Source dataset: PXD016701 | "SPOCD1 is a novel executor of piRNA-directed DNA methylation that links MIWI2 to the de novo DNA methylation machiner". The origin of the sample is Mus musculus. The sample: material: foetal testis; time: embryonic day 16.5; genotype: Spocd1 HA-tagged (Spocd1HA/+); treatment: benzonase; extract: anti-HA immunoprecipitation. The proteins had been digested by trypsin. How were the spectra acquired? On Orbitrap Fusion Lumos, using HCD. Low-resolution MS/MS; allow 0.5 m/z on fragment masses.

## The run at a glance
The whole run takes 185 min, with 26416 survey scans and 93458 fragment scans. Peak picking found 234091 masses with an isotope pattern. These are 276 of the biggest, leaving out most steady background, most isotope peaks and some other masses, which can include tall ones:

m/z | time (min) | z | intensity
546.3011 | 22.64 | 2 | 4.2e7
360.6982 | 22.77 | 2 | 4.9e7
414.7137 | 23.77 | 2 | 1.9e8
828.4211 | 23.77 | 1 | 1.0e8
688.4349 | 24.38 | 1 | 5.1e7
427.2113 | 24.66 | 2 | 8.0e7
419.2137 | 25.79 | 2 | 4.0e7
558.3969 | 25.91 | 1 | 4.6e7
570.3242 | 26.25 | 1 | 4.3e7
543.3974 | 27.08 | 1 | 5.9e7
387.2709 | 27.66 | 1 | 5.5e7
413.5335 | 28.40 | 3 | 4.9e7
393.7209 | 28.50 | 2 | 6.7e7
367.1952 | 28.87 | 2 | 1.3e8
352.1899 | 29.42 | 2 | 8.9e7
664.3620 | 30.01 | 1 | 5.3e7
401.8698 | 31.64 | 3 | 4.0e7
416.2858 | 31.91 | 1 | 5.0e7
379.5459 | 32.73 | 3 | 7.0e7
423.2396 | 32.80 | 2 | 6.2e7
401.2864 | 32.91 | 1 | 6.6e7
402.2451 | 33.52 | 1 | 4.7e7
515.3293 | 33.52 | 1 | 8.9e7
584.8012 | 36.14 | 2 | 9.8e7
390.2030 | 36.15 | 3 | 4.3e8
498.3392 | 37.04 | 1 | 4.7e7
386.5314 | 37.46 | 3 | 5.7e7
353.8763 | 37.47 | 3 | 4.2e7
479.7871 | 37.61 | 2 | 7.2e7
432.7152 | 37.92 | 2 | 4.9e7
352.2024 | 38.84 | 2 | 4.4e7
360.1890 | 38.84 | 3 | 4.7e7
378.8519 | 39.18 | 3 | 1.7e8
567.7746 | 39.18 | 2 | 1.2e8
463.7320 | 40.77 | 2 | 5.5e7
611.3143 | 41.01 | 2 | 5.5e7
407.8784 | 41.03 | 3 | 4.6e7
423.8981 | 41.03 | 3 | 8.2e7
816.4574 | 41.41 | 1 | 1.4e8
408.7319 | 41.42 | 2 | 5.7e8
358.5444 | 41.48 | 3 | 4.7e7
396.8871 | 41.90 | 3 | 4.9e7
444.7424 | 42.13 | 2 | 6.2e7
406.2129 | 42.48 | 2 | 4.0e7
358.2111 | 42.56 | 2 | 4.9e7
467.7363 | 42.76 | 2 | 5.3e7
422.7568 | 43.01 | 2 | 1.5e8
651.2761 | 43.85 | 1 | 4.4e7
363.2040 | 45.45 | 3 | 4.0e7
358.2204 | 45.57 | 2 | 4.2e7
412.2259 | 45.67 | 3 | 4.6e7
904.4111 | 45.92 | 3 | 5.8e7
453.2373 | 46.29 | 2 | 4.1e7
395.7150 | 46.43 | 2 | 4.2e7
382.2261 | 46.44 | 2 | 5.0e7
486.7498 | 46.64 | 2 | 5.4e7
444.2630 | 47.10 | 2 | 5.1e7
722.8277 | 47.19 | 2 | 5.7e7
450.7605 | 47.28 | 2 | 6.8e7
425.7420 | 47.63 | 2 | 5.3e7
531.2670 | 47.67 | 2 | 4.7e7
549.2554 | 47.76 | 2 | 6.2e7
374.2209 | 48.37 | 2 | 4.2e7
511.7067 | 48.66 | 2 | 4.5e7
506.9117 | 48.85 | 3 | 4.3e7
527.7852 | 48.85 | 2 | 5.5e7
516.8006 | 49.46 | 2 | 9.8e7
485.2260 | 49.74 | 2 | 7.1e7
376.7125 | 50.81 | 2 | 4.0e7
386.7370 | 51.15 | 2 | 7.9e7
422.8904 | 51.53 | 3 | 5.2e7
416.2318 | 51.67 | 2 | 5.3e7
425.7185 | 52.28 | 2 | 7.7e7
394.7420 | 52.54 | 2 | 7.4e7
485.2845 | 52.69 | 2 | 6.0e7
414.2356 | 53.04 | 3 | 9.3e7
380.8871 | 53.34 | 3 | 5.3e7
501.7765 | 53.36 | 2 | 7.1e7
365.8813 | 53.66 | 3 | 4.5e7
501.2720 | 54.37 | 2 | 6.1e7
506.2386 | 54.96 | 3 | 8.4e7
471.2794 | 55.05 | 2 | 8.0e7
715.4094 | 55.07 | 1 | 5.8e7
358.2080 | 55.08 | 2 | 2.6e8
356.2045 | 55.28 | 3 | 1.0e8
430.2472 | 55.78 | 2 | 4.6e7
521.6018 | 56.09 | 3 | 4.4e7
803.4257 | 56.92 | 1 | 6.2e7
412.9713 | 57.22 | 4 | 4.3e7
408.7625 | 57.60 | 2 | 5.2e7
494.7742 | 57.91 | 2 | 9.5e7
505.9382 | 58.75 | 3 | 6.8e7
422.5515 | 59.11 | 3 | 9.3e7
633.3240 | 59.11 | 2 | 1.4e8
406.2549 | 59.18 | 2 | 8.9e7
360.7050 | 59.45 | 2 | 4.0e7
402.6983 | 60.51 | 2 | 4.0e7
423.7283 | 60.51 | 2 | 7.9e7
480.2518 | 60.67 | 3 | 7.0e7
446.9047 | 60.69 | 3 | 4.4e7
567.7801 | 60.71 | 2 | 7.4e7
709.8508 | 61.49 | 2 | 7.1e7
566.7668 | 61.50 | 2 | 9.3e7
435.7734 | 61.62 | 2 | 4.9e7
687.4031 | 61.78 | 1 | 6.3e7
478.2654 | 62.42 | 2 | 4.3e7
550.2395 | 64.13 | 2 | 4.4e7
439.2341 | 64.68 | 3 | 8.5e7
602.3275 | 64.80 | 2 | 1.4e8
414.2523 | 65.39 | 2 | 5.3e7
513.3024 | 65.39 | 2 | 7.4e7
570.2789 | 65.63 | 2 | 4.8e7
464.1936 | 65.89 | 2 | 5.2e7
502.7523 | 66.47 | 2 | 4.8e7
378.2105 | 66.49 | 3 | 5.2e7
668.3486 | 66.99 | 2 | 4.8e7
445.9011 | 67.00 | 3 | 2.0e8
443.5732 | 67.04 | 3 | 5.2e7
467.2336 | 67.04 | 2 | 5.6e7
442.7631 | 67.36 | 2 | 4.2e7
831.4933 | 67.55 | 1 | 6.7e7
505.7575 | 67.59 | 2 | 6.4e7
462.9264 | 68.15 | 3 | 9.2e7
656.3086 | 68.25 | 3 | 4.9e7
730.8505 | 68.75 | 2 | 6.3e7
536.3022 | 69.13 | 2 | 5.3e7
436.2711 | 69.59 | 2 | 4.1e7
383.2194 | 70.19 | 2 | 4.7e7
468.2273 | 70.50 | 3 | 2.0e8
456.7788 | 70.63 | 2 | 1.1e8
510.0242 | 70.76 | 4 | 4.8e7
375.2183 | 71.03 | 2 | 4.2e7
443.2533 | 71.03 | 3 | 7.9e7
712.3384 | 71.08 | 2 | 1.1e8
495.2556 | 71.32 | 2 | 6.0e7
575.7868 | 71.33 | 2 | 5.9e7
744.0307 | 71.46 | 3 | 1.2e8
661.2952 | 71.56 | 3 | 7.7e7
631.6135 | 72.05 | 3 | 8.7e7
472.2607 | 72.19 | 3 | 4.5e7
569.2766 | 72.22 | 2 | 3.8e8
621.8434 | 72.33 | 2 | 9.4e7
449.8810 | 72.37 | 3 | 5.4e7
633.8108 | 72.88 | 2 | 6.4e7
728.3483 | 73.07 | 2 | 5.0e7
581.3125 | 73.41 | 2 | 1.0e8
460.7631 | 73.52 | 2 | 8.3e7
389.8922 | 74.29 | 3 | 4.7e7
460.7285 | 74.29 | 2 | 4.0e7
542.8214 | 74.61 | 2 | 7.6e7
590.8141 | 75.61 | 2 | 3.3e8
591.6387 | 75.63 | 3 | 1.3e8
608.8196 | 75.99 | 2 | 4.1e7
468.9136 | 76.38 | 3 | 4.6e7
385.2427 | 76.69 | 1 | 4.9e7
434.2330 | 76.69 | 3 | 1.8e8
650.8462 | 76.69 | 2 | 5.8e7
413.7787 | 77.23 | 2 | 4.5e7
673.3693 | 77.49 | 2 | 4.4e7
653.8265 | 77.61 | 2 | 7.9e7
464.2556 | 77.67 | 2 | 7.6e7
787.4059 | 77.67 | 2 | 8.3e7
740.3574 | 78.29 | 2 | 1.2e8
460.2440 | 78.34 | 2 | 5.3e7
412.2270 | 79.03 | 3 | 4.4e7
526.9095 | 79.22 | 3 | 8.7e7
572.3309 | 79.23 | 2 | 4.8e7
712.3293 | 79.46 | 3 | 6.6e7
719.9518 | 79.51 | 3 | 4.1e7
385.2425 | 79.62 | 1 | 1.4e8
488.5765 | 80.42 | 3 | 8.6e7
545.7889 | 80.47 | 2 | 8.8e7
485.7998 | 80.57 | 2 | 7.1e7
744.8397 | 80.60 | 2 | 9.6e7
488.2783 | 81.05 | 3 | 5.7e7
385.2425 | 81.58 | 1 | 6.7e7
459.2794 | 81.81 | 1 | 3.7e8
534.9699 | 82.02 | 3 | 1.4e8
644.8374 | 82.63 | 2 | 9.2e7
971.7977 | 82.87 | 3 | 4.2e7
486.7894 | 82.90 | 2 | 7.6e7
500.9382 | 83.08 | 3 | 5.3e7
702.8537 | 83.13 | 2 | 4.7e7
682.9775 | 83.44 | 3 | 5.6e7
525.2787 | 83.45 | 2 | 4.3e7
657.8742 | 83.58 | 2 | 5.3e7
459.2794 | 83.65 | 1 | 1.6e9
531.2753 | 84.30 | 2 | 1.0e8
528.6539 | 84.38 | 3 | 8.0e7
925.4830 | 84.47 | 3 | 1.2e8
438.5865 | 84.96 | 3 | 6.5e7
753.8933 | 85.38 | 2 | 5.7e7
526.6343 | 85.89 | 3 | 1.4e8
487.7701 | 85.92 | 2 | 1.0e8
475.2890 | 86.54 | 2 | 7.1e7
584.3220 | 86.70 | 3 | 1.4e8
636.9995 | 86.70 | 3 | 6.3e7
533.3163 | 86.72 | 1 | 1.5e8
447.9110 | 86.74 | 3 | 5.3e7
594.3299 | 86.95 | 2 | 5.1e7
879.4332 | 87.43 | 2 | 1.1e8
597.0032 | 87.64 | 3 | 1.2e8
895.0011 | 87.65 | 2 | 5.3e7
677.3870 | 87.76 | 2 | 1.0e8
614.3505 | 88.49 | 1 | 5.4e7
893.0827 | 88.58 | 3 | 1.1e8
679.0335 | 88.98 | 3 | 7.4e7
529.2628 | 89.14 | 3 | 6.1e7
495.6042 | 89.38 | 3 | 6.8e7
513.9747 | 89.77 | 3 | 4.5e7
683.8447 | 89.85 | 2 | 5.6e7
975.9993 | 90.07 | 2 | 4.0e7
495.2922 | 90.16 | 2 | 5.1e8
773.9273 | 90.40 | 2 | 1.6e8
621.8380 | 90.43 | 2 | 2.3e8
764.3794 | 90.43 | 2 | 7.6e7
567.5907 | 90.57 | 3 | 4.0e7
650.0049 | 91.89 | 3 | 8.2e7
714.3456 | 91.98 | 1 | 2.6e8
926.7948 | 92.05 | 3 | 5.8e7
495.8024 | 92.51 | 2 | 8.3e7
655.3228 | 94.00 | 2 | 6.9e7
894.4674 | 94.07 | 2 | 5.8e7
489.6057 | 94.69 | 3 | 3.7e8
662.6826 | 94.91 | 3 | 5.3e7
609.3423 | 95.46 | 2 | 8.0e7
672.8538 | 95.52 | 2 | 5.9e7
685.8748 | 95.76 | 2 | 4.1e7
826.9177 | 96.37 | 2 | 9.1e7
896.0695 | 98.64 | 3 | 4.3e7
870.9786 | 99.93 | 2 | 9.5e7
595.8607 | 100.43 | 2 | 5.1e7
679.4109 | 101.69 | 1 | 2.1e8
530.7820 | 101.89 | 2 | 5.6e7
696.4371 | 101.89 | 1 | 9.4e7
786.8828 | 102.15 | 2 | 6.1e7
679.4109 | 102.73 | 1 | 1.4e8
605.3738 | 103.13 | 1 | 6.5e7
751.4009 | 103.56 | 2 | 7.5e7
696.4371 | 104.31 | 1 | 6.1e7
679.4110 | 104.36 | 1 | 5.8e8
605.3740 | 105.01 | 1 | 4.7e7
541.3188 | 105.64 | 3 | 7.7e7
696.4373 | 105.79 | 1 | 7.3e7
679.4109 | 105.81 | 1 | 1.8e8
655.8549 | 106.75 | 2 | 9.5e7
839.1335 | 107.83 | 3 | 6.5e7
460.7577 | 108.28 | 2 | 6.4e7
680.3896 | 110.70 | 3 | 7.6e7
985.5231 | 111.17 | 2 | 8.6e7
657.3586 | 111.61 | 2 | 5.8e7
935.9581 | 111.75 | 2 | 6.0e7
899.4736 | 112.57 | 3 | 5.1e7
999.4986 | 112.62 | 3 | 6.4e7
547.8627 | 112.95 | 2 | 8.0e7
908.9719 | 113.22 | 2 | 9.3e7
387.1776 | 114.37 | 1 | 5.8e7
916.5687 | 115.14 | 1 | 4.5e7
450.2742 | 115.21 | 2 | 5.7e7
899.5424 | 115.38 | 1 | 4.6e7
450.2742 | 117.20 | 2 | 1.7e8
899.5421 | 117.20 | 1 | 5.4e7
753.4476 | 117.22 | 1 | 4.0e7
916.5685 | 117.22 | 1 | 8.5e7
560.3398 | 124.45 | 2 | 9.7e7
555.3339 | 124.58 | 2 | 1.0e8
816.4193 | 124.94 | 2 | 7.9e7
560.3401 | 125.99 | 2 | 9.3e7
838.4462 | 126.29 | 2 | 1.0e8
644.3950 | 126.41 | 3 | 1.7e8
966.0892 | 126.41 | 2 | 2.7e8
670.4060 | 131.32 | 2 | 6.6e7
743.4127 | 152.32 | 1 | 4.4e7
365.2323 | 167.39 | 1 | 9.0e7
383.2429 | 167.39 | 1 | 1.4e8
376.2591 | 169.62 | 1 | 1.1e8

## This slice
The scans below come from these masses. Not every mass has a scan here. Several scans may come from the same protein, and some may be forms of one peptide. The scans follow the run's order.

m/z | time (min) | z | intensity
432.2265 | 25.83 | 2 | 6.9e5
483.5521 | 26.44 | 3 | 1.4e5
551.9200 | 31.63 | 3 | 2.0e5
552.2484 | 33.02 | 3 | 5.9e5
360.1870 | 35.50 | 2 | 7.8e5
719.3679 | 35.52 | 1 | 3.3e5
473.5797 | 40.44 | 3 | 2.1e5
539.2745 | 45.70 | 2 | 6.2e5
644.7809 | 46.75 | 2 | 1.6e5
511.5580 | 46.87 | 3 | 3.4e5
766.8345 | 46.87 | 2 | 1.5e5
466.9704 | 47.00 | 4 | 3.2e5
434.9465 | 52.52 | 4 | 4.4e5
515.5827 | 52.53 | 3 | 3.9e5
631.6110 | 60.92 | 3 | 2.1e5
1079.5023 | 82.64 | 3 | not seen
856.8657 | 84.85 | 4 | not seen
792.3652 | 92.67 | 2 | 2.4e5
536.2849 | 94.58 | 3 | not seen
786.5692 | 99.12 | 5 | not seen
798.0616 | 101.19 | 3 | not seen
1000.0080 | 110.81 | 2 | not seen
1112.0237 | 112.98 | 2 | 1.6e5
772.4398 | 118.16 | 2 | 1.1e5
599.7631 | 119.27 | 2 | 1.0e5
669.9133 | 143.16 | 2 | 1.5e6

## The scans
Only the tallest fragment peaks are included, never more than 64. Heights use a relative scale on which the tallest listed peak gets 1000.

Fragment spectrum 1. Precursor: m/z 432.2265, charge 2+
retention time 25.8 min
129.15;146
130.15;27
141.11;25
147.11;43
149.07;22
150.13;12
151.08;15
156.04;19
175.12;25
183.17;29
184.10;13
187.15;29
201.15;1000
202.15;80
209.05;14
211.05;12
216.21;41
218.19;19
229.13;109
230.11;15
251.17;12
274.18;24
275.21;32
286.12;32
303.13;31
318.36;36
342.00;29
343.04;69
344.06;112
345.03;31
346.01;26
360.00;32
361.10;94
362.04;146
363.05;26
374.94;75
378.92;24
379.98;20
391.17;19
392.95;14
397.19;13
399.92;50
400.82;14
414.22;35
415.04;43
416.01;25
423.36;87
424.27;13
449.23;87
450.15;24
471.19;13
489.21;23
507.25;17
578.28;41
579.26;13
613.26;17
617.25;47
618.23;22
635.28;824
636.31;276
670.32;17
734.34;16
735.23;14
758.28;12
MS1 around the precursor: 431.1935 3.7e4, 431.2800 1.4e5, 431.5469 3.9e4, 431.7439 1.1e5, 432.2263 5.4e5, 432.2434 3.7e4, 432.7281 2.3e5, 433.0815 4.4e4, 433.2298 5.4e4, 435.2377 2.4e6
Peak labels: y1 = 147.11 | y2 = 275.21 | y3 = 362.04 | y4 = 449.23 | y5 = 578.28 | y6 = 635.28 | b2 = 229.13 | b3 = 286.12 | y1-H2O = 129.15 | y6-H2O = 617.25 | a2 = 201.15 | parent-H2O 2+ = 423.36 | y3 M+1 = 363.05 | y4 M+1 = 450.15 | y5 M+1 = 579.26 | y6 M+1 = 636.31
Sequences that fit: {"DIGESSKK": "99%"}
Protein: ATP-dependent RNA helicase DDX4 (Ddx4, Q61496)

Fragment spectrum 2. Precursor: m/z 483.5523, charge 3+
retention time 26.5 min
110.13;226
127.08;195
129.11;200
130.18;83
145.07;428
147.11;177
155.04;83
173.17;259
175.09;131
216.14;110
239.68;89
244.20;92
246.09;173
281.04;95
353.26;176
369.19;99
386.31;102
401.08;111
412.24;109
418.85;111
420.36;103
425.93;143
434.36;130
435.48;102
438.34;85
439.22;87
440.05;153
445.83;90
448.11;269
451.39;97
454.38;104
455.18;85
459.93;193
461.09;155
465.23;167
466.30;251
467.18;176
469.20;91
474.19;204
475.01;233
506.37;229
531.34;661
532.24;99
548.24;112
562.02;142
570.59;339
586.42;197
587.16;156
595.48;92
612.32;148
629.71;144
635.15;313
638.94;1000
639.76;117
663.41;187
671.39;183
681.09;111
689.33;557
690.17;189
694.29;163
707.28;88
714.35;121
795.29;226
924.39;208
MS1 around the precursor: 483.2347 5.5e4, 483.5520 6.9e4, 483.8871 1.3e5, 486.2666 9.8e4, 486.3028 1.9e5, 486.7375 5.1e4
Peak labels: y1 = 147.11 | y2 = 246.09 | y5 = 548.24 | y6 = 635.15 | y7 = 795.29 | y8 = 924.39 | y9 2+ = 531.34 | y10 2+ = 595.48 | y11 2+ = 638.94 | y12 2+ = 689.33 | b2 = 173.17 | b8 2+ = 451.39 | y1-H2O = 129.11 | b2-H2O = 155.04 | a2 = 145.07 | imm. H = 110.13
Sequences that fit: {"ATSQHEC(cam)SSSQVK": "99%"}
Protein: Serine/threonine-protein kinase ATR (Atr, Q9JKK8)

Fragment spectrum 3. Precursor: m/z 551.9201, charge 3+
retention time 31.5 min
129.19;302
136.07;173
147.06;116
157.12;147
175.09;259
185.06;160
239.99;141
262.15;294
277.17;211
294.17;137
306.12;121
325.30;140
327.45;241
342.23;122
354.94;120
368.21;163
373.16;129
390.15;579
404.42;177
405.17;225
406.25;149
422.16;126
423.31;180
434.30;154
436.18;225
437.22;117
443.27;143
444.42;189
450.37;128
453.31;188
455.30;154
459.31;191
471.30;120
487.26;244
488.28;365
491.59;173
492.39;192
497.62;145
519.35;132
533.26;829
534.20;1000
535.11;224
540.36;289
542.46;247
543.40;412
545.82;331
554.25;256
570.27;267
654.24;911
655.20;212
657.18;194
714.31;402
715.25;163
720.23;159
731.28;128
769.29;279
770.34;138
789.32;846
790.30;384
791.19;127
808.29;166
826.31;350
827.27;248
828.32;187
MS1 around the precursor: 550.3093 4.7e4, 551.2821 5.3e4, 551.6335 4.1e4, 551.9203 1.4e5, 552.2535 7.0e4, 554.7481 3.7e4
Peak labels: y1 = 175.09 | y2 = 262.15 | y3 = 390.15 | y5 = 654.24 | y6 = 769.29 | y7 = 826.31 | b4 = 368.21 | b5 = 455.30 | b6 = 570.27 | b7 = 657.18 | b8 = 714.31 | b10 2+ = 443.27 | y1-H2O = 157.12 | y3-NH3 = 373.16 | y7-H2O = 808.29 | parent-H2O 3+ = 545.82 | imm. Y = 136.07 | y5 M+1 = 655.20 | b8 M+1 = 715.25 | y6 M+1 = 770.34
Sequences that fit: {"KPAASDSGNGDTYQSR": "99%"}
Protein: ATP-dependent RNA helicase DDX4 (Ddx4, Q61496)

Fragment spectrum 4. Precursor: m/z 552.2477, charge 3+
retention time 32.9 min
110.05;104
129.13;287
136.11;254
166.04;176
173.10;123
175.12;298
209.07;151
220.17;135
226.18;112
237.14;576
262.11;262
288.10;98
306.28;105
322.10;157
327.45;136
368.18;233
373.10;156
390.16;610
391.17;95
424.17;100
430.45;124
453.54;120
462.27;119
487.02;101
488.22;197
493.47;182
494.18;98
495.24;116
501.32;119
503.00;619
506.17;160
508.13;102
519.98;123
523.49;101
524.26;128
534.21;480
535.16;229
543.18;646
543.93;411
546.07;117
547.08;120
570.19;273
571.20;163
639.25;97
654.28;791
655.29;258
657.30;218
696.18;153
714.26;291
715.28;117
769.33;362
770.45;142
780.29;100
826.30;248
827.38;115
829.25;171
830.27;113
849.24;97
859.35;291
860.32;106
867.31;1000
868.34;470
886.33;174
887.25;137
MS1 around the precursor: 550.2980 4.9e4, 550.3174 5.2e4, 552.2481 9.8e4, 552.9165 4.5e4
Relative to scan 3, this peptide measures about 0.98 Da heavier. The peaks in common include scan 3's b7, b8, y1, y2, y3, y5, y6 and y7.
Peak labels: y1 = 175.12 | y2 = 262.11 | y3 = 390.16 | y5 = 654.28 | y6 = 769.33 | y7 = 826.30 | y10 2+ = 543.18 | b2 = 226.18 | b4 = 368.18 | b6 = 570.19 | b7 = 657.30 | b8 = 714.26 | b9 = 829.25 | b10 = 886.33 | b11 2+ = 501.32 | y3-NH3 = 373.10 | y10-H2O 2+ = 534.21 | b2-NH3 = 209.07 | b7-H2O = 639.25 | imm. Y = 136.11 | y3 M+1 = 391.17 | y5 M+1 = 655.29 | y6 M+1 = 770.45 | y7 M+1 = 827.38 | b9 M+1 = 830.27
Sequences that fit: {"KPAASDSGN(deam)GDTYQSR": "95%"}
Protein: ATP-dependent RNA helicase DDX4 (Ddx4, Q61496)

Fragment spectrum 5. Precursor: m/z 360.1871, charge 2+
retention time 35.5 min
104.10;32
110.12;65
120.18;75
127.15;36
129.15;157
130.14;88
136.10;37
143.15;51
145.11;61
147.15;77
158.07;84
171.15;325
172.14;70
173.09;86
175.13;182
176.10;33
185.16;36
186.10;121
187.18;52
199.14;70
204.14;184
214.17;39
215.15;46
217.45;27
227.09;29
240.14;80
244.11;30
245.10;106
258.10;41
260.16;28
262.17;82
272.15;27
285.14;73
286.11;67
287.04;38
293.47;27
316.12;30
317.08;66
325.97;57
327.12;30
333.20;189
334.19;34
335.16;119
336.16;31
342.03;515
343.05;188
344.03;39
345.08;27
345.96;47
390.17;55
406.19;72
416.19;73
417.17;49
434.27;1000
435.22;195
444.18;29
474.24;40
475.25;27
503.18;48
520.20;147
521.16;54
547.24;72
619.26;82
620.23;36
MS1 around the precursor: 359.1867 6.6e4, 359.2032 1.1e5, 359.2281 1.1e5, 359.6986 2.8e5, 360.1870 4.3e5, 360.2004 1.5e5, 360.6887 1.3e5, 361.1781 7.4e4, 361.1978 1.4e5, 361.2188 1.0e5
Peak labels: y1 = 175.13 | y2 = 262.17 | y3 = 333.20 | y4 = 434.27 | y5 = 547.24 | b2 = 173.09 | y1-NH3 = 158.07 | y2-H2O = 244.11 | y2-NH3 = 245.10 | y4-H2O = 416.19 | a2 = 145.11 | a3 = 258.10 | y4 M+1 = 435.22
Sequences that fit: {"DGITASR": "99%"}
Protein: ATP-dependent RNA helicase DDX4 (Ddx4, Q61496)

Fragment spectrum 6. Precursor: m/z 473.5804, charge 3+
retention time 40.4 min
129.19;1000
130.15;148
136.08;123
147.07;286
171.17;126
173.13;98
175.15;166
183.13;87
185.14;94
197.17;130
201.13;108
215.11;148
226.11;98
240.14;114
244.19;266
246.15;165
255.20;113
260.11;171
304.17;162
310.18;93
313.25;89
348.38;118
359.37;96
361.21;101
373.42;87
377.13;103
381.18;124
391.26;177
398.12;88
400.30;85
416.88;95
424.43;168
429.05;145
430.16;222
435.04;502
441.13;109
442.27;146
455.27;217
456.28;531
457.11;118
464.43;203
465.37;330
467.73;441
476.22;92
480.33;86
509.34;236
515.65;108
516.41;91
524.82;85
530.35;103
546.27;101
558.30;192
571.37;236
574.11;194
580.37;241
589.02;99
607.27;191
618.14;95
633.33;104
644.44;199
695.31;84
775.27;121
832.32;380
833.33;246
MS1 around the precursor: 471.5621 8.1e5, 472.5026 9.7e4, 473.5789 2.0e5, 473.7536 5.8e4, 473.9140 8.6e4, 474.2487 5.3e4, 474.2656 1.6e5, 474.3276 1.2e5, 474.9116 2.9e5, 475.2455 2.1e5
Peak labels: y1 = 175.15 | y2 = 246.15 | y3 = 359.37 | y5 = 558.30 | y6 = 695.31 | y6 2+ = 348.38 | y8 2+ = 480.33 | y10 2+ = 580.37 | y11 2+ = 644.44 | b2 = 260.11 | a3 = 361.21 | parent-H2O 3+ = 467.73 | imm. Y = 136.08
Sequences that fit: {"MKEAYTHAQIAR": "99%"}
Protein: Serine/threonine-protein kinase ATR (Atr, Q9JKK8)

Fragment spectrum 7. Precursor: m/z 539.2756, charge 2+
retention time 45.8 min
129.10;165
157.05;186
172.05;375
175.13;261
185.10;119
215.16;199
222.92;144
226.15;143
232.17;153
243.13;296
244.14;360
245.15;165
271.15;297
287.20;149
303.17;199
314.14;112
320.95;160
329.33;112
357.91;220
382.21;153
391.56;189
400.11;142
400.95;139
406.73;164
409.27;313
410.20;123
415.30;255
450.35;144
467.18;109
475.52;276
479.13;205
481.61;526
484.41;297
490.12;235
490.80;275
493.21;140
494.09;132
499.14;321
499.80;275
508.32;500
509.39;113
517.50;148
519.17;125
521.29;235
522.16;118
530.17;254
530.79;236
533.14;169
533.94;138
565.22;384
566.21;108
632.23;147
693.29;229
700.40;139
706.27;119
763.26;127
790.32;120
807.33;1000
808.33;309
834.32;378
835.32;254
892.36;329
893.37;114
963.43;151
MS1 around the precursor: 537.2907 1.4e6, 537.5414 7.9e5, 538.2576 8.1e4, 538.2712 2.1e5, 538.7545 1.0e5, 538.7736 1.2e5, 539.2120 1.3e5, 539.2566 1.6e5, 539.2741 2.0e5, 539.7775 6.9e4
Peak labels: y1 = 175.13 | y3 = 409.27 | y4 = 508.32 | y5 = 565.22 | y6 = 693.29 | y7 = 807.33 | y9 = 963.43 | b2 = 172.05 | b3 = 271.15 | a3 = 243.13 | parent-H2O 2+ = 530.17 | y4 M+1 = 509.39 | y5 M+1 = 566.21 | y7 M+1 = 808.33
Sequences that fit: {"NGVNQGVAYR": "99%"}
Protein: Set1/Ash2 histone methyltransferase complex subunit ASH2 (Ash2l, Q91X20)

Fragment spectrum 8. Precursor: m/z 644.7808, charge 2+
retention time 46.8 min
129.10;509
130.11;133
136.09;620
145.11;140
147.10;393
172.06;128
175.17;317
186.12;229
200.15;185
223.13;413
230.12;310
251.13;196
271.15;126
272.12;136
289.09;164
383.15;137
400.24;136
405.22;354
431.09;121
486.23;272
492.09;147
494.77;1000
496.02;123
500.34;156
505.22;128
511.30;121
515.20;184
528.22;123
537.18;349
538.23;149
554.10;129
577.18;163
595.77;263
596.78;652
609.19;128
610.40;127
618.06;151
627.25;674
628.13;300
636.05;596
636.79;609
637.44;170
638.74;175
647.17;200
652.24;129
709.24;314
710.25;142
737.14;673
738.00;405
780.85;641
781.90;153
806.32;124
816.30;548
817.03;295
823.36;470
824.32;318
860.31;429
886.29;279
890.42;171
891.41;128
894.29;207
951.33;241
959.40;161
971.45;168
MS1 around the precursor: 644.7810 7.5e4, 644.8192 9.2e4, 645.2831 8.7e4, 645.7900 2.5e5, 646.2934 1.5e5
Peak labels: y1 = 175.17 | y2 = 289.09 | y4 = 537.18 | y5 = 652.24 | y6 = 709.24 | y7 = 823.36 | y8 = 894.29 | y9 = 951.33 | b2 = 251.13 | y2-H2O = 271.15 | y2-NH3 = 272.12 | y7-NH3 = 806.32 | a2 = 223.13 | parent-H2O 2+ = 636.05 | y4 M+1 = 538.23 | y6 M+1 = 710.25 | y7 M+1 = 824.32
Sequences that fit: {"YSSGANGDTFNR": "99%"}
Protein: ATP-dependent RNA helicase DDX4 (Ddx4, Q61496)

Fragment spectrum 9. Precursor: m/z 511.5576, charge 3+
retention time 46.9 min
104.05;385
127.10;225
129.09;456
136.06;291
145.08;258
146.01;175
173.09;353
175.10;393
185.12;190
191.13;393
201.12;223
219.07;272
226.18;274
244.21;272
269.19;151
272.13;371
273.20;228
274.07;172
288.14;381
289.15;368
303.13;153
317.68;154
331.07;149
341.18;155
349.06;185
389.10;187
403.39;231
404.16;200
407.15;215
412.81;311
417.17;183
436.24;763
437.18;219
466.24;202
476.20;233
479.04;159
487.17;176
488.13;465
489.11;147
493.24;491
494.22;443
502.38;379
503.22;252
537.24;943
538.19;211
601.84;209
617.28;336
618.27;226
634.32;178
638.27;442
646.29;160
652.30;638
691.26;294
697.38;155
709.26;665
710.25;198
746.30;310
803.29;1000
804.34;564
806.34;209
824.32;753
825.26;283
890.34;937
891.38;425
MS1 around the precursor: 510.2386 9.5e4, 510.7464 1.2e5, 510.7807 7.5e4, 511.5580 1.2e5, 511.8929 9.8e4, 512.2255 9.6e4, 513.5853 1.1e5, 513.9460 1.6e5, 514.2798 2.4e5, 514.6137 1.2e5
Against scan 8, this peptide measures about 244.10 Da heavier. Shared peaks include scan 8's y1, y2, y4 and y5.
Peak labels: y1 = 175.10 | y2 = 289.15 | y2 2+ = 145.08 | y3 = 436.24 | y4 = 537.24 | y4 2+ = 269.19 | y5 = 652.30 | b2 = 244.21 | b3 = 407.15 | b6 = 638.27 | y5-H2O = 634.32 | b2-H2O = 226.18 | b3-H2O = 389.10 | b4-H2O = 476.20 | a4 = 466.24 | y7 2+ or b8 2+ = 412.81 | y6-H2O or b7-H2O = 691.26 | b8-H2O or y7-H2O = 806.34 | y7 or b8 = 824.32 | imm. Y = 136.06 | y3 M+1 = 437.18 | y4 M+1 = 538.19
Sequences that fit: {"DKYSSGAN(deam)GDTFNR": "90%"}
Protein: ATP-dependent RNA helicase DDX4 (Ddx4, Q61496)

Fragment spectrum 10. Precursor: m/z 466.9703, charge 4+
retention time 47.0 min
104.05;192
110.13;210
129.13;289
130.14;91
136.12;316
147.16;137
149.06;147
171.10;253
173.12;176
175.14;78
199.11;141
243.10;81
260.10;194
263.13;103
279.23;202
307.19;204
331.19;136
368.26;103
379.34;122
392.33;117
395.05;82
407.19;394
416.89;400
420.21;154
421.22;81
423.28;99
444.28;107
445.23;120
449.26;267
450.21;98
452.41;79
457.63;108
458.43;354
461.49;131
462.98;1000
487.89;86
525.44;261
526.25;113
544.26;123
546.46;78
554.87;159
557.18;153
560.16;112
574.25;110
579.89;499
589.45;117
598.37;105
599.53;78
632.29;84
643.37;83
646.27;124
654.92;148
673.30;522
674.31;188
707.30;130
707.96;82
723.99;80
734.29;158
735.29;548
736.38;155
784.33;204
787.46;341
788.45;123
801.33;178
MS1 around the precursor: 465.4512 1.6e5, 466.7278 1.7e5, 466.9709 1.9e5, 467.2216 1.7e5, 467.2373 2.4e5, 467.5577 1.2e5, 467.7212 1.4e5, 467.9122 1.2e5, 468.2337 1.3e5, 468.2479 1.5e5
Peak labels: y1 = 147.16 | y2 = 307.19 | y3 = 420.21 | y4 = 557.18 | y10 2+ = 643.37 | y11 2+ = 707.30 | y12 2+ = 787.46 | y13 3+ = 579.89 | b3 = 452.41 | b8 2+ = 554.87 | b9 2+ = 598.37 | b10 2+ = 654.92 | y1-H2O = 129.13 | imm. H = 110.13 | imm. Y = 136.12
Sequences that fit: {"KYC(cam)QRPC(cam)DSLHLC(cam)K": "99%"}
Protein: Zinc finger CCCH-type antiviral protein 1 (Zc3hav1, Q3UPF5)

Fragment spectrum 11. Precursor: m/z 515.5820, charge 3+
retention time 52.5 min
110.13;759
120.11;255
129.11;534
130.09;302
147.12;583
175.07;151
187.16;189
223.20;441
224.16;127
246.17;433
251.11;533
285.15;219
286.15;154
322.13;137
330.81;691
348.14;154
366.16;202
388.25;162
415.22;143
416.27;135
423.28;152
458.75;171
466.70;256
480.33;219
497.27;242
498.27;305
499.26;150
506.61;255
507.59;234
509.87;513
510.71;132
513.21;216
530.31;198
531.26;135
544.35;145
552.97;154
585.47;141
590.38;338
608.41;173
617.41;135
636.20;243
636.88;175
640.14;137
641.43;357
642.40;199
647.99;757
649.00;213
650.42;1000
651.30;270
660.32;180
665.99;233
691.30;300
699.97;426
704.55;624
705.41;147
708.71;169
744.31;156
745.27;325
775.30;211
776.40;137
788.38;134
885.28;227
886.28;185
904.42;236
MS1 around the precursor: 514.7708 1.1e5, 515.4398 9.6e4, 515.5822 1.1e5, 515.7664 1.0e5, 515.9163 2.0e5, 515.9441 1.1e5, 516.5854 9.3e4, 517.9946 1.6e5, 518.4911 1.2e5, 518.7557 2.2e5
Peak labels: y1 = 147.12 | y2 = 246.17 | y5 = 660.32 | y5 2+ = 330.81 | y6 = 775.30 | y6 2+ = 388.25 | y7 = 904.42 | y9 2+ = 590.38 | y10 2+ = 647.99 | y11 2+ = 704.55 | b2 = 251.11 | b3 = 366.16 | b4 = 513.21 | b7 = 885.28 | b10 2+ = 650.42 | b11 2+ = 699.97 | y1-H2O = 129.11 | b3-H2O = 348.14 | a2 = 223.20 | b5 or b10-H2O 2+ = 641.43 | parent-H2O 3+ = 509.87 | imm. H = 110.13 | imm. F = 120.11 | y6 M+1 = 776.40
Sequences that fit: {"HLDFQEDEREVK": "99%"}
Protein: Serine/threonine-protein kinase ATR (Atr, Q9JKK8)

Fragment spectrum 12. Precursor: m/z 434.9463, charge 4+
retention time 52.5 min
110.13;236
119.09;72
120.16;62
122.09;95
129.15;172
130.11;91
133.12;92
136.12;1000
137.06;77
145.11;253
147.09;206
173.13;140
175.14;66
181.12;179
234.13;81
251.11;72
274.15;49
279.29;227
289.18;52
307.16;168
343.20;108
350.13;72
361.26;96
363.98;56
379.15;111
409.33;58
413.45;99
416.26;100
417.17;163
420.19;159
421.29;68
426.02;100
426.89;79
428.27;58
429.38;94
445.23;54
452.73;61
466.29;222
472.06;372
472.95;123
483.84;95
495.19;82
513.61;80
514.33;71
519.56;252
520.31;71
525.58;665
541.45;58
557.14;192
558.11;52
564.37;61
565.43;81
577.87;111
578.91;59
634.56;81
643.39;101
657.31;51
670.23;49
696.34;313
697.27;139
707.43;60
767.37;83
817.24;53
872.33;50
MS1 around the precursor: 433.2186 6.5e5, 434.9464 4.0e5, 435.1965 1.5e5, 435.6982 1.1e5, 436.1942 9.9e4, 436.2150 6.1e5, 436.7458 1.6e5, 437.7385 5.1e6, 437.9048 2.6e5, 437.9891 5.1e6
Against scan 10, the neutral mass is about 128.10 Da lighter. Shared peaks include scan 10's y1, y2, y3, y4 and y10 2+.
Peak labels: y1 = 147.09 | y2 = 307.16 | y3 = 420.19 | y4 = 557.14 | y4 2+ = 279.29 | y5 = 670.23 | y6 2+ = 379.15 | y7 = 872.33 | y9 2+ = 565.43 | y10 2+ = 643.39 | y10 3+ = 429.38 | y11 3+ = 472.06 | y1-H2O = 129.15 | y2-H2O = 289.18 | imm. H = 110.13 | imm. Y = 136.12 | y4 M+1 = 558.11
Sequences that fit: {"YC(cam)QRPC(cam)DSLHLC(cam)K": "99%"}
Protein: Zinc finger CCCH-type antiviral protein 1 (Zc3hav1, Q3UPF5)

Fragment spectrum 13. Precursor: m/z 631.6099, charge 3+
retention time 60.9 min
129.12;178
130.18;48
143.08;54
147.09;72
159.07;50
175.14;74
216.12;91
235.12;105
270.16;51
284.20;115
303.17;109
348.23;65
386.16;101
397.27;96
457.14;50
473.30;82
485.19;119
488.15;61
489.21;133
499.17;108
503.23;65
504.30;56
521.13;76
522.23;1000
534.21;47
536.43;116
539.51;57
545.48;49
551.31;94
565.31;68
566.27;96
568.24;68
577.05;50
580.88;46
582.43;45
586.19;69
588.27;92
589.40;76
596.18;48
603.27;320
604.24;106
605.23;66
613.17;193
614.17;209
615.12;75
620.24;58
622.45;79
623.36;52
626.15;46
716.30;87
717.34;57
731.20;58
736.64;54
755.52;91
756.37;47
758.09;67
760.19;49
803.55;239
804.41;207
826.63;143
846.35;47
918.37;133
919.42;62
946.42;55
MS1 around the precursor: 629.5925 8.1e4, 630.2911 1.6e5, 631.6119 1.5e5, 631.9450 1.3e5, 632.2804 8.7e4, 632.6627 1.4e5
Peak labels: y1 = 175.14 | y3 = 303.17 | y4 = 489.21 | y5 = 603.27 | y6 = 716.30 | y8 = 918.37 | b2 = 216.12 | b5 = 485.19 | b8 = 846.35 | b9 2+ = 488.15 | y5-NH3 = 586.19 | imm. W = 159.07 | y5 M+1 = 604.24 | y8 M+1 = 919.42
Sequences that fit: {"KSPGDSC(cam)NEDSLNWGAR": "99%"}
Protein: Serine/threonine-protein kinase ATR (Atr, Q9JKK8)

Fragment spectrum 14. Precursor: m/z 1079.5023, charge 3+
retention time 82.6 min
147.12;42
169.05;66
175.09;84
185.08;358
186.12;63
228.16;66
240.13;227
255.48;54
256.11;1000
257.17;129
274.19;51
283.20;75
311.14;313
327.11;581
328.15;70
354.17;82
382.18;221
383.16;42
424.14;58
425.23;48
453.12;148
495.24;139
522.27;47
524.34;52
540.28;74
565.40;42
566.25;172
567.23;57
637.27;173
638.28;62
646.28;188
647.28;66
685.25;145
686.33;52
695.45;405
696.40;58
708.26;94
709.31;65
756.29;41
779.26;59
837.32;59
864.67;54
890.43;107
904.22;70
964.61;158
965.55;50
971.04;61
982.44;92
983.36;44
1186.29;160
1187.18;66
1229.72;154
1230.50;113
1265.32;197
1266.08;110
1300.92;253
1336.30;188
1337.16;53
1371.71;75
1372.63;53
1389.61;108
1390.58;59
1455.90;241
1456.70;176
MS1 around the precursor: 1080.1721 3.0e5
Peak labels: y1 = 175.09 | y2 = 274.19 | y5 = 646.28 | y7 = 890.43 | y12 = 1389.61 | y12 2+ = 695.45 | y23 2+ = 1186.29 | y25 2+ = 1265.32 | y26 2+ = 1300.92 | y27 2+ = 1336.30 | y30 2+ = 1455.90 | b2 = 185.08 | b3 = 256.11 | b4 = 327.11 | b5 = 424.14 | b6 = 495.24 | b7 = 566.25 | b8 = 637.27 | b9 = 708.26 | a3 = 228.16 | y24 2+ or b28-H2O 2+ = 1229.72 | b7 M+1 = 567.23 | b8 M+1 = 638.28 | y5 M+1 = 647.28 | y12 M+1 = 1390.58
Sequences that fit: {"(ac)-AAAAPAAAAASPEAPAVSGSADPETGDEDSREVR": "99%"}
Protein: a variant or close relative of Ras GTPase-activating protein 2 (Rasa2, P58069)

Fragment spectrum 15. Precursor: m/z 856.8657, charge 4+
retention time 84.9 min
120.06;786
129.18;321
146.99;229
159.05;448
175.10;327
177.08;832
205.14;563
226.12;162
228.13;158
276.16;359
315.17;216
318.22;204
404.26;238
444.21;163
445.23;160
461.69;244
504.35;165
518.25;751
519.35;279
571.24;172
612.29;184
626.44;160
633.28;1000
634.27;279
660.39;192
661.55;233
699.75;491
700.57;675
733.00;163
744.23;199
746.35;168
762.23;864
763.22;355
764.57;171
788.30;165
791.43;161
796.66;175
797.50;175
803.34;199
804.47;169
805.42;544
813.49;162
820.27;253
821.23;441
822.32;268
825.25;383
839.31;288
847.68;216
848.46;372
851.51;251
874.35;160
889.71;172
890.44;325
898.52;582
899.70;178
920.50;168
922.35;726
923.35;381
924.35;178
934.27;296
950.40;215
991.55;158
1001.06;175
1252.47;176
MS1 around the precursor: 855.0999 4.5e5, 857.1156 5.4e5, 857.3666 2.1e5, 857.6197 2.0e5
Peak labels: y1 = 175.10 | y2 = 276.16 | y4 = 518.25 | y5 = 633.28 | y6 = 762.23 | y7 = 922.35 | y7 2+ = 461.69 | y13 2+ = 805.42 | y14 2+ = 898.52 | b2 = 205.14 | b3 = 318.22 | b8 = 950.40 | b11 2+ = 626.44 | b22 2+ = 1252.47 | y6-H2O = 744.23 | y16-H2O 2+ = 991.55 | b7-H2O = 803.34 | b14-H2O 2+ = 733.00 | a2 = 177.08 | y3 or a4 = 404.26 | imm. F = 120.06 | imm. W = 159.05 | y4 M+1 = 519.35 | y5 M+1 = 634.27 | y6 M+1 = 763.22 | y7 M+1 = 923.35
Sequences that fit: {"GFLNNKFEEGDSSGFWKESNNDC(cam)EDNQTR": "99%"}
Protein: ATP-dependent RNA helicase DDX4 (Ddx4, Q61496)

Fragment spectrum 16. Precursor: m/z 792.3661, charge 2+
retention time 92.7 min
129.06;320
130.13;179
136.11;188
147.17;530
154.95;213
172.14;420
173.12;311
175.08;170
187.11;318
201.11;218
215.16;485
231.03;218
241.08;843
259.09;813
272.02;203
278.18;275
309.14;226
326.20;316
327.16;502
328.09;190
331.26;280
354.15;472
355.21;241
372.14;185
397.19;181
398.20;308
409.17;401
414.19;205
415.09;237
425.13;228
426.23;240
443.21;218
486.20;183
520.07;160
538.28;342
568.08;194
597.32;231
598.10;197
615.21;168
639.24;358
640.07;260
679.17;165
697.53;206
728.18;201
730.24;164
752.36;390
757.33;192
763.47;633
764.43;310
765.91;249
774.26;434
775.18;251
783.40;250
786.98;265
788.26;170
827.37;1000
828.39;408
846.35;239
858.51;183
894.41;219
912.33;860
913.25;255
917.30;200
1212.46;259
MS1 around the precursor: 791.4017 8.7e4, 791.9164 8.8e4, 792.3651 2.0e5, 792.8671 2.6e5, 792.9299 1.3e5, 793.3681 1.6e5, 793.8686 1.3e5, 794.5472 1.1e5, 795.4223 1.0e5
Peak labels: y1 = 147.17 | y2 = 278.18 | y3 = 409.17 | y4 = 538.28 | y5 = 639.24 | y6 = 752.36 | y7 = 912.33 | y10 = 1212.46 | b2 = 172.14 | b3 = 259.09 | b4 = 372.14 | b5 = 443.21 | y1-H2O = 129.06 | y7-H2O = 894.41 | b2-NH3 = 154.95 | b3-H2O = 241.08 | b4-H2O = 354.15 | b5-H2O = 425.13 | b5-NH3 = 426.23 | a3 = 231.03 | parent-H2O 2+ = 783.40 | y7 M+1 = 913.25
Sequences that fit: {"GNSLATQC(cam)LTEMMK": "99%"}
Protein: Ras GTPase-activating protein 2 (Rasa2, P58069)

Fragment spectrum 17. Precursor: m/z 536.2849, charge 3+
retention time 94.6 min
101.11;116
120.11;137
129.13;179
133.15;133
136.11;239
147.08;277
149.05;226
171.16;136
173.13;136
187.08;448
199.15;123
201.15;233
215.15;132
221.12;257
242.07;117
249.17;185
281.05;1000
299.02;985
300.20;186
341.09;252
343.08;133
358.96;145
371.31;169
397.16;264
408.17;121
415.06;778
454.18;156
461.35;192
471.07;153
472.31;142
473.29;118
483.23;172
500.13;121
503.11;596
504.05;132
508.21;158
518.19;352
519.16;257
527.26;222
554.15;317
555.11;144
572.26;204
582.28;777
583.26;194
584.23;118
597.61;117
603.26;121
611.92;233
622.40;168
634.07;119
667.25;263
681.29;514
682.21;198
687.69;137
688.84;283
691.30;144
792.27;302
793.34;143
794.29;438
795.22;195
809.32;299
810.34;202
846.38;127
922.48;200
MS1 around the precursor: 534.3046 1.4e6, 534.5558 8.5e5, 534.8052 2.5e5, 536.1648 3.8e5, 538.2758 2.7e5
Peak labels: y1 = 147.08 | y3 = 397.16 | y3 2+ = 199.15 | y5 = 582.28 | y6 = 681.29 | y7 = 809.32 | y8 = 922.48 | y9 2+ = 518.19 | b2 = 215.15 | b3 = 343.08 | b5 = 572.26 | y4-NH3 = 508.21 | b4-NH3 = 454.18 | b5-H2O = 554.15 | a2 = 187.08 | imm. Y = 136.11 | b5-H2O M+1 = 555.11 | y5 M+1 = 583.26 | y6 M+1 = 682.21 | y7 M+1 = 810.34
Sequences that fit: {"DVQQTILQVGQYSK": "99%"}
Protein: ATP-dependent RNA helicase DDX4 (Ddx4, Q61496)

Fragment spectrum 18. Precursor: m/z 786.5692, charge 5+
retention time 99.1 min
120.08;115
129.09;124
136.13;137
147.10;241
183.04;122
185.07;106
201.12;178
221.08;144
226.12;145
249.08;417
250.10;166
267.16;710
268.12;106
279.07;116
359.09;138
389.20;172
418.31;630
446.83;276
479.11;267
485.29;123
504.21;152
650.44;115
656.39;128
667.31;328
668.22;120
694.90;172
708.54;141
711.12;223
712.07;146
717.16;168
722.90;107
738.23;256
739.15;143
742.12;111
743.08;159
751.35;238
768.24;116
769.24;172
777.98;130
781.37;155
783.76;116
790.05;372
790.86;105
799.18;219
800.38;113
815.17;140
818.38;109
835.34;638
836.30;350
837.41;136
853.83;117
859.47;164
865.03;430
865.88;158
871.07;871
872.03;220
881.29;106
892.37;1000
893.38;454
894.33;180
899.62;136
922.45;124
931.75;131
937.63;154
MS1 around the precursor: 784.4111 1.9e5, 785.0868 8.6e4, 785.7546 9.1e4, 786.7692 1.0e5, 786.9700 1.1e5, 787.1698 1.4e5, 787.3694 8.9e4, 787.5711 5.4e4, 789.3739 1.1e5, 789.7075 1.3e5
Peak labels: y1 = 147.10 | y3 = 389.20 | y4 = 504.21 | y5 = 667.31 | y6 = 738.23 | y7 = 835.34 | y7 2+ = 418.31 | y8 = 892.37 | y8 2+ = 446.83 | b2 = 267.16 | b4 = 479.11 | y1-H2O = 129.09 | y7-NH3 = 818.38 | b2-H2O = 249.08 | y23 3+ or b23 3+ = 871.07 | imm. F = 120.08 | imm. Y = 136.13 | y5 M+1 = 668.22 | y6 M+1 = 739.15 | y7 M+1 = 836.30 | y8 M+1 = 893.38
Sequences that fit: {"EHPDPGSKDPEEDYPKFGLLDQDLSNIGPAYDNQK": "90%"}
Protein: Set1/Ash2 histone methyltransferase complex subunit ASH2 (Ash2l, Q91X20)

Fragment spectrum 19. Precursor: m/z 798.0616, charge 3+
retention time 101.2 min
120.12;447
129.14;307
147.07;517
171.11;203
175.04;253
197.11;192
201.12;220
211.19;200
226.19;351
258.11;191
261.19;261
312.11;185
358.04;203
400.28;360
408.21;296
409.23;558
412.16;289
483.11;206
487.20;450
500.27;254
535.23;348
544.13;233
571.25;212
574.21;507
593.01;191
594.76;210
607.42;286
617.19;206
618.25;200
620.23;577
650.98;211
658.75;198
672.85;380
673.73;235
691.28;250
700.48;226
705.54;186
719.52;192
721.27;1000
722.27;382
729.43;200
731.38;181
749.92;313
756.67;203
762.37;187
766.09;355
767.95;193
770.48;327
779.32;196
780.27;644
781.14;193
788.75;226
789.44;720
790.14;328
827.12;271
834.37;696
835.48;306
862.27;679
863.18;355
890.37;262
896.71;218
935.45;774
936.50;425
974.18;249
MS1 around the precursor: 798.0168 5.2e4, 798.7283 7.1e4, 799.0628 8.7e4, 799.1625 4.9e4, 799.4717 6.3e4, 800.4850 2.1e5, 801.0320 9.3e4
Peak labels: y1 = 175.04 | y3 = 400.28 | y4 = 487.20 | y5 = 574.21 | y6 = 721.27 | y7 = 834.37 | y8 = 935.45 | y14 2+ = 766.09 | b5 = 535.23 | b7 = 731.38 | b8 = 862.27 | b10 2+ = 544.13 | b13 2+ = 672.85 | b14 2+ = 729.43 | b15 2+ = 780.27 | imm. F = 120.12 | y6 M+1 = 722.27 | y7 M+1 = 835.48 | b8 M+1 = 863.18 | y8 M+1 = 936.50
Sequences that fit: {"GPDHQPVMPQADALTLFSSPQR": "99%"}
Protein: Zinc finger CCCH-type antiviral protein 1 (Zc3hav1, Q3UPF5)

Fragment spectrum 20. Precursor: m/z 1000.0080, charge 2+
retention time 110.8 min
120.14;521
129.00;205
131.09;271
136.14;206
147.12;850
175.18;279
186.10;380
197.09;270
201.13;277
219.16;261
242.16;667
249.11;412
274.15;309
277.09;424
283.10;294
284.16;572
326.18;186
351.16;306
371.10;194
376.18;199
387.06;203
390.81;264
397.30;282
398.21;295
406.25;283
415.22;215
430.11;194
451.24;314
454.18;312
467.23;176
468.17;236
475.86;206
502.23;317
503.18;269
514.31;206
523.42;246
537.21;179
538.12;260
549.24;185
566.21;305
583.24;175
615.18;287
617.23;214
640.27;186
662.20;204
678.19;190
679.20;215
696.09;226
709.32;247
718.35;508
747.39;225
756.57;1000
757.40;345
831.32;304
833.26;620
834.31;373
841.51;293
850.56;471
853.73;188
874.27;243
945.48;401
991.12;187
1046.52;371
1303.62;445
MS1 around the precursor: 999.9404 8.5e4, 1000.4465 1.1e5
Peak labels: y1 = 175.18 | y2 = 274.15 | y4 = 502.23 | y5 = 617.23 | y6 = 718.35 | y7 = 831.32 | y8 = 945.48 | y9 = 1046.52 | y12 = 1303.62 | y13 2+ = 709.32 | y16 2+ = 850.56 | b2 = 186.10 | b4 = 397.30 | b5 = 468.17 | b6 = 583.24 | b3-NH3 = 283.10 | b5-NH3 = 451.24 | b6-NH3 = 566.21 | b7-NH3 = 679.20 | parent-H2O 2+ = 991.12
Sequences that fit: {"ANNPADLGSLTNLTDEVVR": "99%"}
Protein: Zinc finger, CCHC domain containing 14 (Zcchc14, A0A9S4GT61)

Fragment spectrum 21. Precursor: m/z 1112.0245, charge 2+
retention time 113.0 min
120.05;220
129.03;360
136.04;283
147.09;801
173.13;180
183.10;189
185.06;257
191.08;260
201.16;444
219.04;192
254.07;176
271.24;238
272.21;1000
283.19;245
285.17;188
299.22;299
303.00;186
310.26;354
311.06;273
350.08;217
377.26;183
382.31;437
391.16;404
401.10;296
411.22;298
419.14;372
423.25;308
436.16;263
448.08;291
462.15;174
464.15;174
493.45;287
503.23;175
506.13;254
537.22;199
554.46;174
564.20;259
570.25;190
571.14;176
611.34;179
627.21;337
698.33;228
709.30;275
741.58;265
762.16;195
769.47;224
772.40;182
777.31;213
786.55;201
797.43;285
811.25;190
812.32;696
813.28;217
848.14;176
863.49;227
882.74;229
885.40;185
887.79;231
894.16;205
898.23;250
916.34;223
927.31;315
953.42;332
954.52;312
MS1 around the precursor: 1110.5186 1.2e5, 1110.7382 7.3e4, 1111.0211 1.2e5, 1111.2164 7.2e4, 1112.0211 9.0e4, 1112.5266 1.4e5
Peak labels: y1 = 147.09 | y2 = 310.26 | y3 = 423.25 | y4 = 570.25 | y5 = 627.21 | y6 = 698.33 | y7 = 812.32 | y8 = 927.31 | b2 = 201.16 | b3 = 272.21 | b4 = 419.14 | y1-H2O = 129.03 | b2-H2O = 183.10 | b3-H2O = 254.07 | b4-H2O = 401.10 | b5-H2O = 564.20 | a2 = 173.13 | imm. F = 120.05 | imm. Y = 136.04 | y7 M+1 = 813.28
Sequences that fit: {"SLAFYATC(cam)DAPVDNAGFLYK": "99%"}
Protein: Sesquipedalian-1 (Pheta1, Q8BH49)

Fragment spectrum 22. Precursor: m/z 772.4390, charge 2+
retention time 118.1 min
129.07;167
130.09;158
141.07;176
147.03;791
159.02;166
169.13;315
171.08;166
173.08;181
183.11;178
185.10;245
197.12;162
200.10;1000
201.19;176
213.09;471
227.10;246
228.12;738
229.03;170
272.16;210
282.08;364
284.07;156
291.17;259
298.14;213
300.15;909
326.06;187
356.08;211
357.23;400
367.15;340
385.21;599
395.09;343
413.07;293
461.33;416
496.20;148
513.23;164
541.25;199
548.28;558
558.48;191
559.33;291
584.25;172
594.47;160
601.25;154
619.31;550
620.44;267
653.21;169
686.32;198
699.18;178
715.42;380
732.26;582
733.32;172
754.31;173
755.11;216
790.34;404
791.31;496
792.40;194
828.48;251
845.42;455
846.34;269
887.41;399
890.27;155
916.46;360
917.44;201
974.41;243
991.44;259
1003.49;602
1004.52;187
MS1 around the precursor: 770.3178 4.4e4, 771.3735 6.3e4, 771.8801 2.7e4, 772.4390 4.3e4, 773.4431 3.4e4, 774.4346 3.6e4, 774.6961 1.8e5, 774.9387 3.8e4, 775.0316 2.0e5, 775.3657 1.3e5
Peak labels: y1 = 147.03 | y5 = 601.25 | y6 = 715.42 | y7 = 828.48 | y8 = 991.44 | y10 2+ = 594.47 | b2 = 228.12 | b3 = 357.23 | y1-H2O = 129.07 | a2 = 200.10
Sequences that fit: {"NIEPVYLNVLLEK": "99%"}
Protein: Serine/threonine-protein kinase ATR (Atr, Q9JKK8)

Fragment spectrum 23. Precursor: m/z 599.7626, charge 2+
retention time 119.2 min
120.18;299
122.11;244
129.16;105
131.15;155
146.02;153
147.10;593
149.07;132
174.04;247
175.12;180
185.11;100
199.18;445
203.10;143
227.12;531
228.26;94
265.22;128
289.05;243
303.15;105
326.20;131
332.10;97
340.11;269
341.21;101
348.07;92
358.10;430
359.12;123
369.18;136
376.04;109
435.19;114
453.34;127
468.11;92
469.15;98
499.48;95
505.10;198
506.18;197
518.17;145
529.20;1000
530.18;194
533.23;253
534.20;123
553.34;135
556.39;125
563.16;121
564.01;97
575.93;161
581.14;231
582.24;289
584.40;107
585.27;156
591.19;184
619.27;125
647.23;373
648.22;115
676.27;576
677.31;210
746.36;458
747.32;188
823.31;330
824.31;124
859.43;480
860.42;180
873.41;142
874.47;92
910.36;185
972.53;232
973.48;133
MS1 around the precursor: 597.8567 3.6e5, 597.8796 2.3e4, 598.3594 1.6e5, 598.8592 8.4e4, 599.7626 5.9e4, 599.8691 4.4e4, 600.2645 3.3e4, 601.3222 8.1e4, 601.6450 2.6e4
Peak labels: y3 = 303.15 | y5 = 529.20 | y5 2+ = 265.22 | y6 = 676.27 | y7 = 823.31 | y8 = 910.36 | b1 = 174.04 | b2 = 289.05 | b3 = 376.04 | b3-H2O = 358.10 | b4-H2O = 505.10 | a1 = 146.02 | a3 = 348.07 | b3-H2O M+1 = 359.12 | y5 M+1 = 530.18 | y6 M+1 = 677.31 | y7 M+1 = 824.31
Sequences that fit: {"(ac)-MDSFFPEGAR": "99%"}
Protein: Unconventional myosin-X (Myo10, F8VQB6)

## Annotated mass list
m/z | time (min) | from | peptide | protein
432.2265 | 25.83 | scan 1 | DIGESSKK | Ddx4
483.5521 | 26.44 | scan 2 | ATSQHEC(cam)SSSQVK | Atr
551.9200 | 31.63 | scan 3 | KPAASDSGNGDTYQSR | Ddx4
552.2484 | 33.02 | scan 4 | KPAASDSGN(deam)GDTYQSR | Ddx4
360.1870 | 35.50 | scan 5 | DGITASR | Ddx4
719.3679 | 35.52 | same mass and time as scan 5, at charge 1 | DGITASR | Ddx4
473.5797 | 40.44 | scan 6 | MKEAYTHAQIAR | Atr
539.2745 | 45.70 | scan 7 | NGVNQGVAYR | Ash2l
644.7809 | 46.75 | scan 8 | YSSGANGDTFNR | Ddx4
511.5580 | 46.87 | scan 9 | DKYSSGAN(deam)GDTFNR | Ddx4
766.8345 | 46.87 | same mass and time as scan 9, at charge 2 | DKYSSGAN(deam)GDTFNR | Ddx4
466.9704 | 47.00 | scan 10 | KYC(cam)QRPC(cam)DSLHLC(cam)K | Zc3hav1
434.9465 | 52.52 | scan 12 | YC(cam)QRPC(cam)DSLHLC(cam)K | Zc3hav1
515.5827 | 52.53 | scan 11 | HLDFQEDEREVK | Atr
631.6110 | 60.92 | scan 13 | KSPGDSC(cam)NEDSLNWGAR | Atr
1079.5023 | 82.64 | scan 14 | (ac)-AAAAPAAAAASPEAPAVSGSADPETGDEDSREVR | a variant or close relative of Rasa2
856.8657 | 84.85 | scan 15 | GFLNNKFEEGDSSGFWKESNNDC(cam)EDNQTR | Ddx4
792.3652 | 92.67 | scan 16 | GNSLATQC(cam)LTEMMK | Rasa2
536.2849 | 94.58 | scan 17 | DVQQTILQVGQYSK | Ddx4
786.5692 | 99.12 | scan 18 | EHPDPGSKDPEEDYPKFGLLDQDLSNIGPAYDNQK | Ash2l
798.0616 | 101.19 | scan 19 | GPDHQPVMPQADALTLFSSPQR | Zc3hav1
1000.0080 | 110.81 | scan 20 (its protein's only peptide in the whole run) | ANNPADLGSLTNLTDEVVR | Zcchc14 (rests on one peptide)
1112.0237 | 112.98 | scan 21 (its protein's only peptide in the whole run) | SLAFYATC(cam)DAPVDNAGFLYK | Pheta1 (rests on one peptide)
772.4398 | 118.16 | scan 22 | NIEPVYLNVLLEK | Atr
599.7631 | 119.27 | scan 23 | (ac)-MDSFFPEGAR | Myo10
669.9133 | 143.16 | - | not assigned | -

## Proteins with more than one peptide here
- Scans 1, 3, 4, 5, 8, 9, 15 and 17: 7 peptides of ATP-dependent RNA helicase DDX4 (Ddx4, Q61496). These scans cover residues 25-38, 44-51, 70-98, 161-176, 326-332 and 487-500 of its 702 residues.
- Scans 2, 6, 11, 13 and 22: 5 peptides of Serine/threonine-protein kinase ATR (Atr, Q9JKK8). These scans cover residues 315-327, 747-759, 792-803, 850-861 and 1864-1880 of its 2635 residues.
- Scans 7 and 18: 2 peptides of Set1/Ash2 histone methyltransferase complex subunit ASH2 (Ash2l, Q91X20). These scans cover residues 233-267 and 541-550 of its 623 residues.
- Scans 10, 12 and 19: 3 peptides of Zinc finger CCCH-type antiviral protein 1 (Zc3hav1, Q3UPF5). These scans cover residues 76-89 and 787-808 of its 946 residues.
- Scans 14 and 16: 2 peptides of Ras GTPase-activating protein 2 (Rasa2, P58069) or of its close relatives.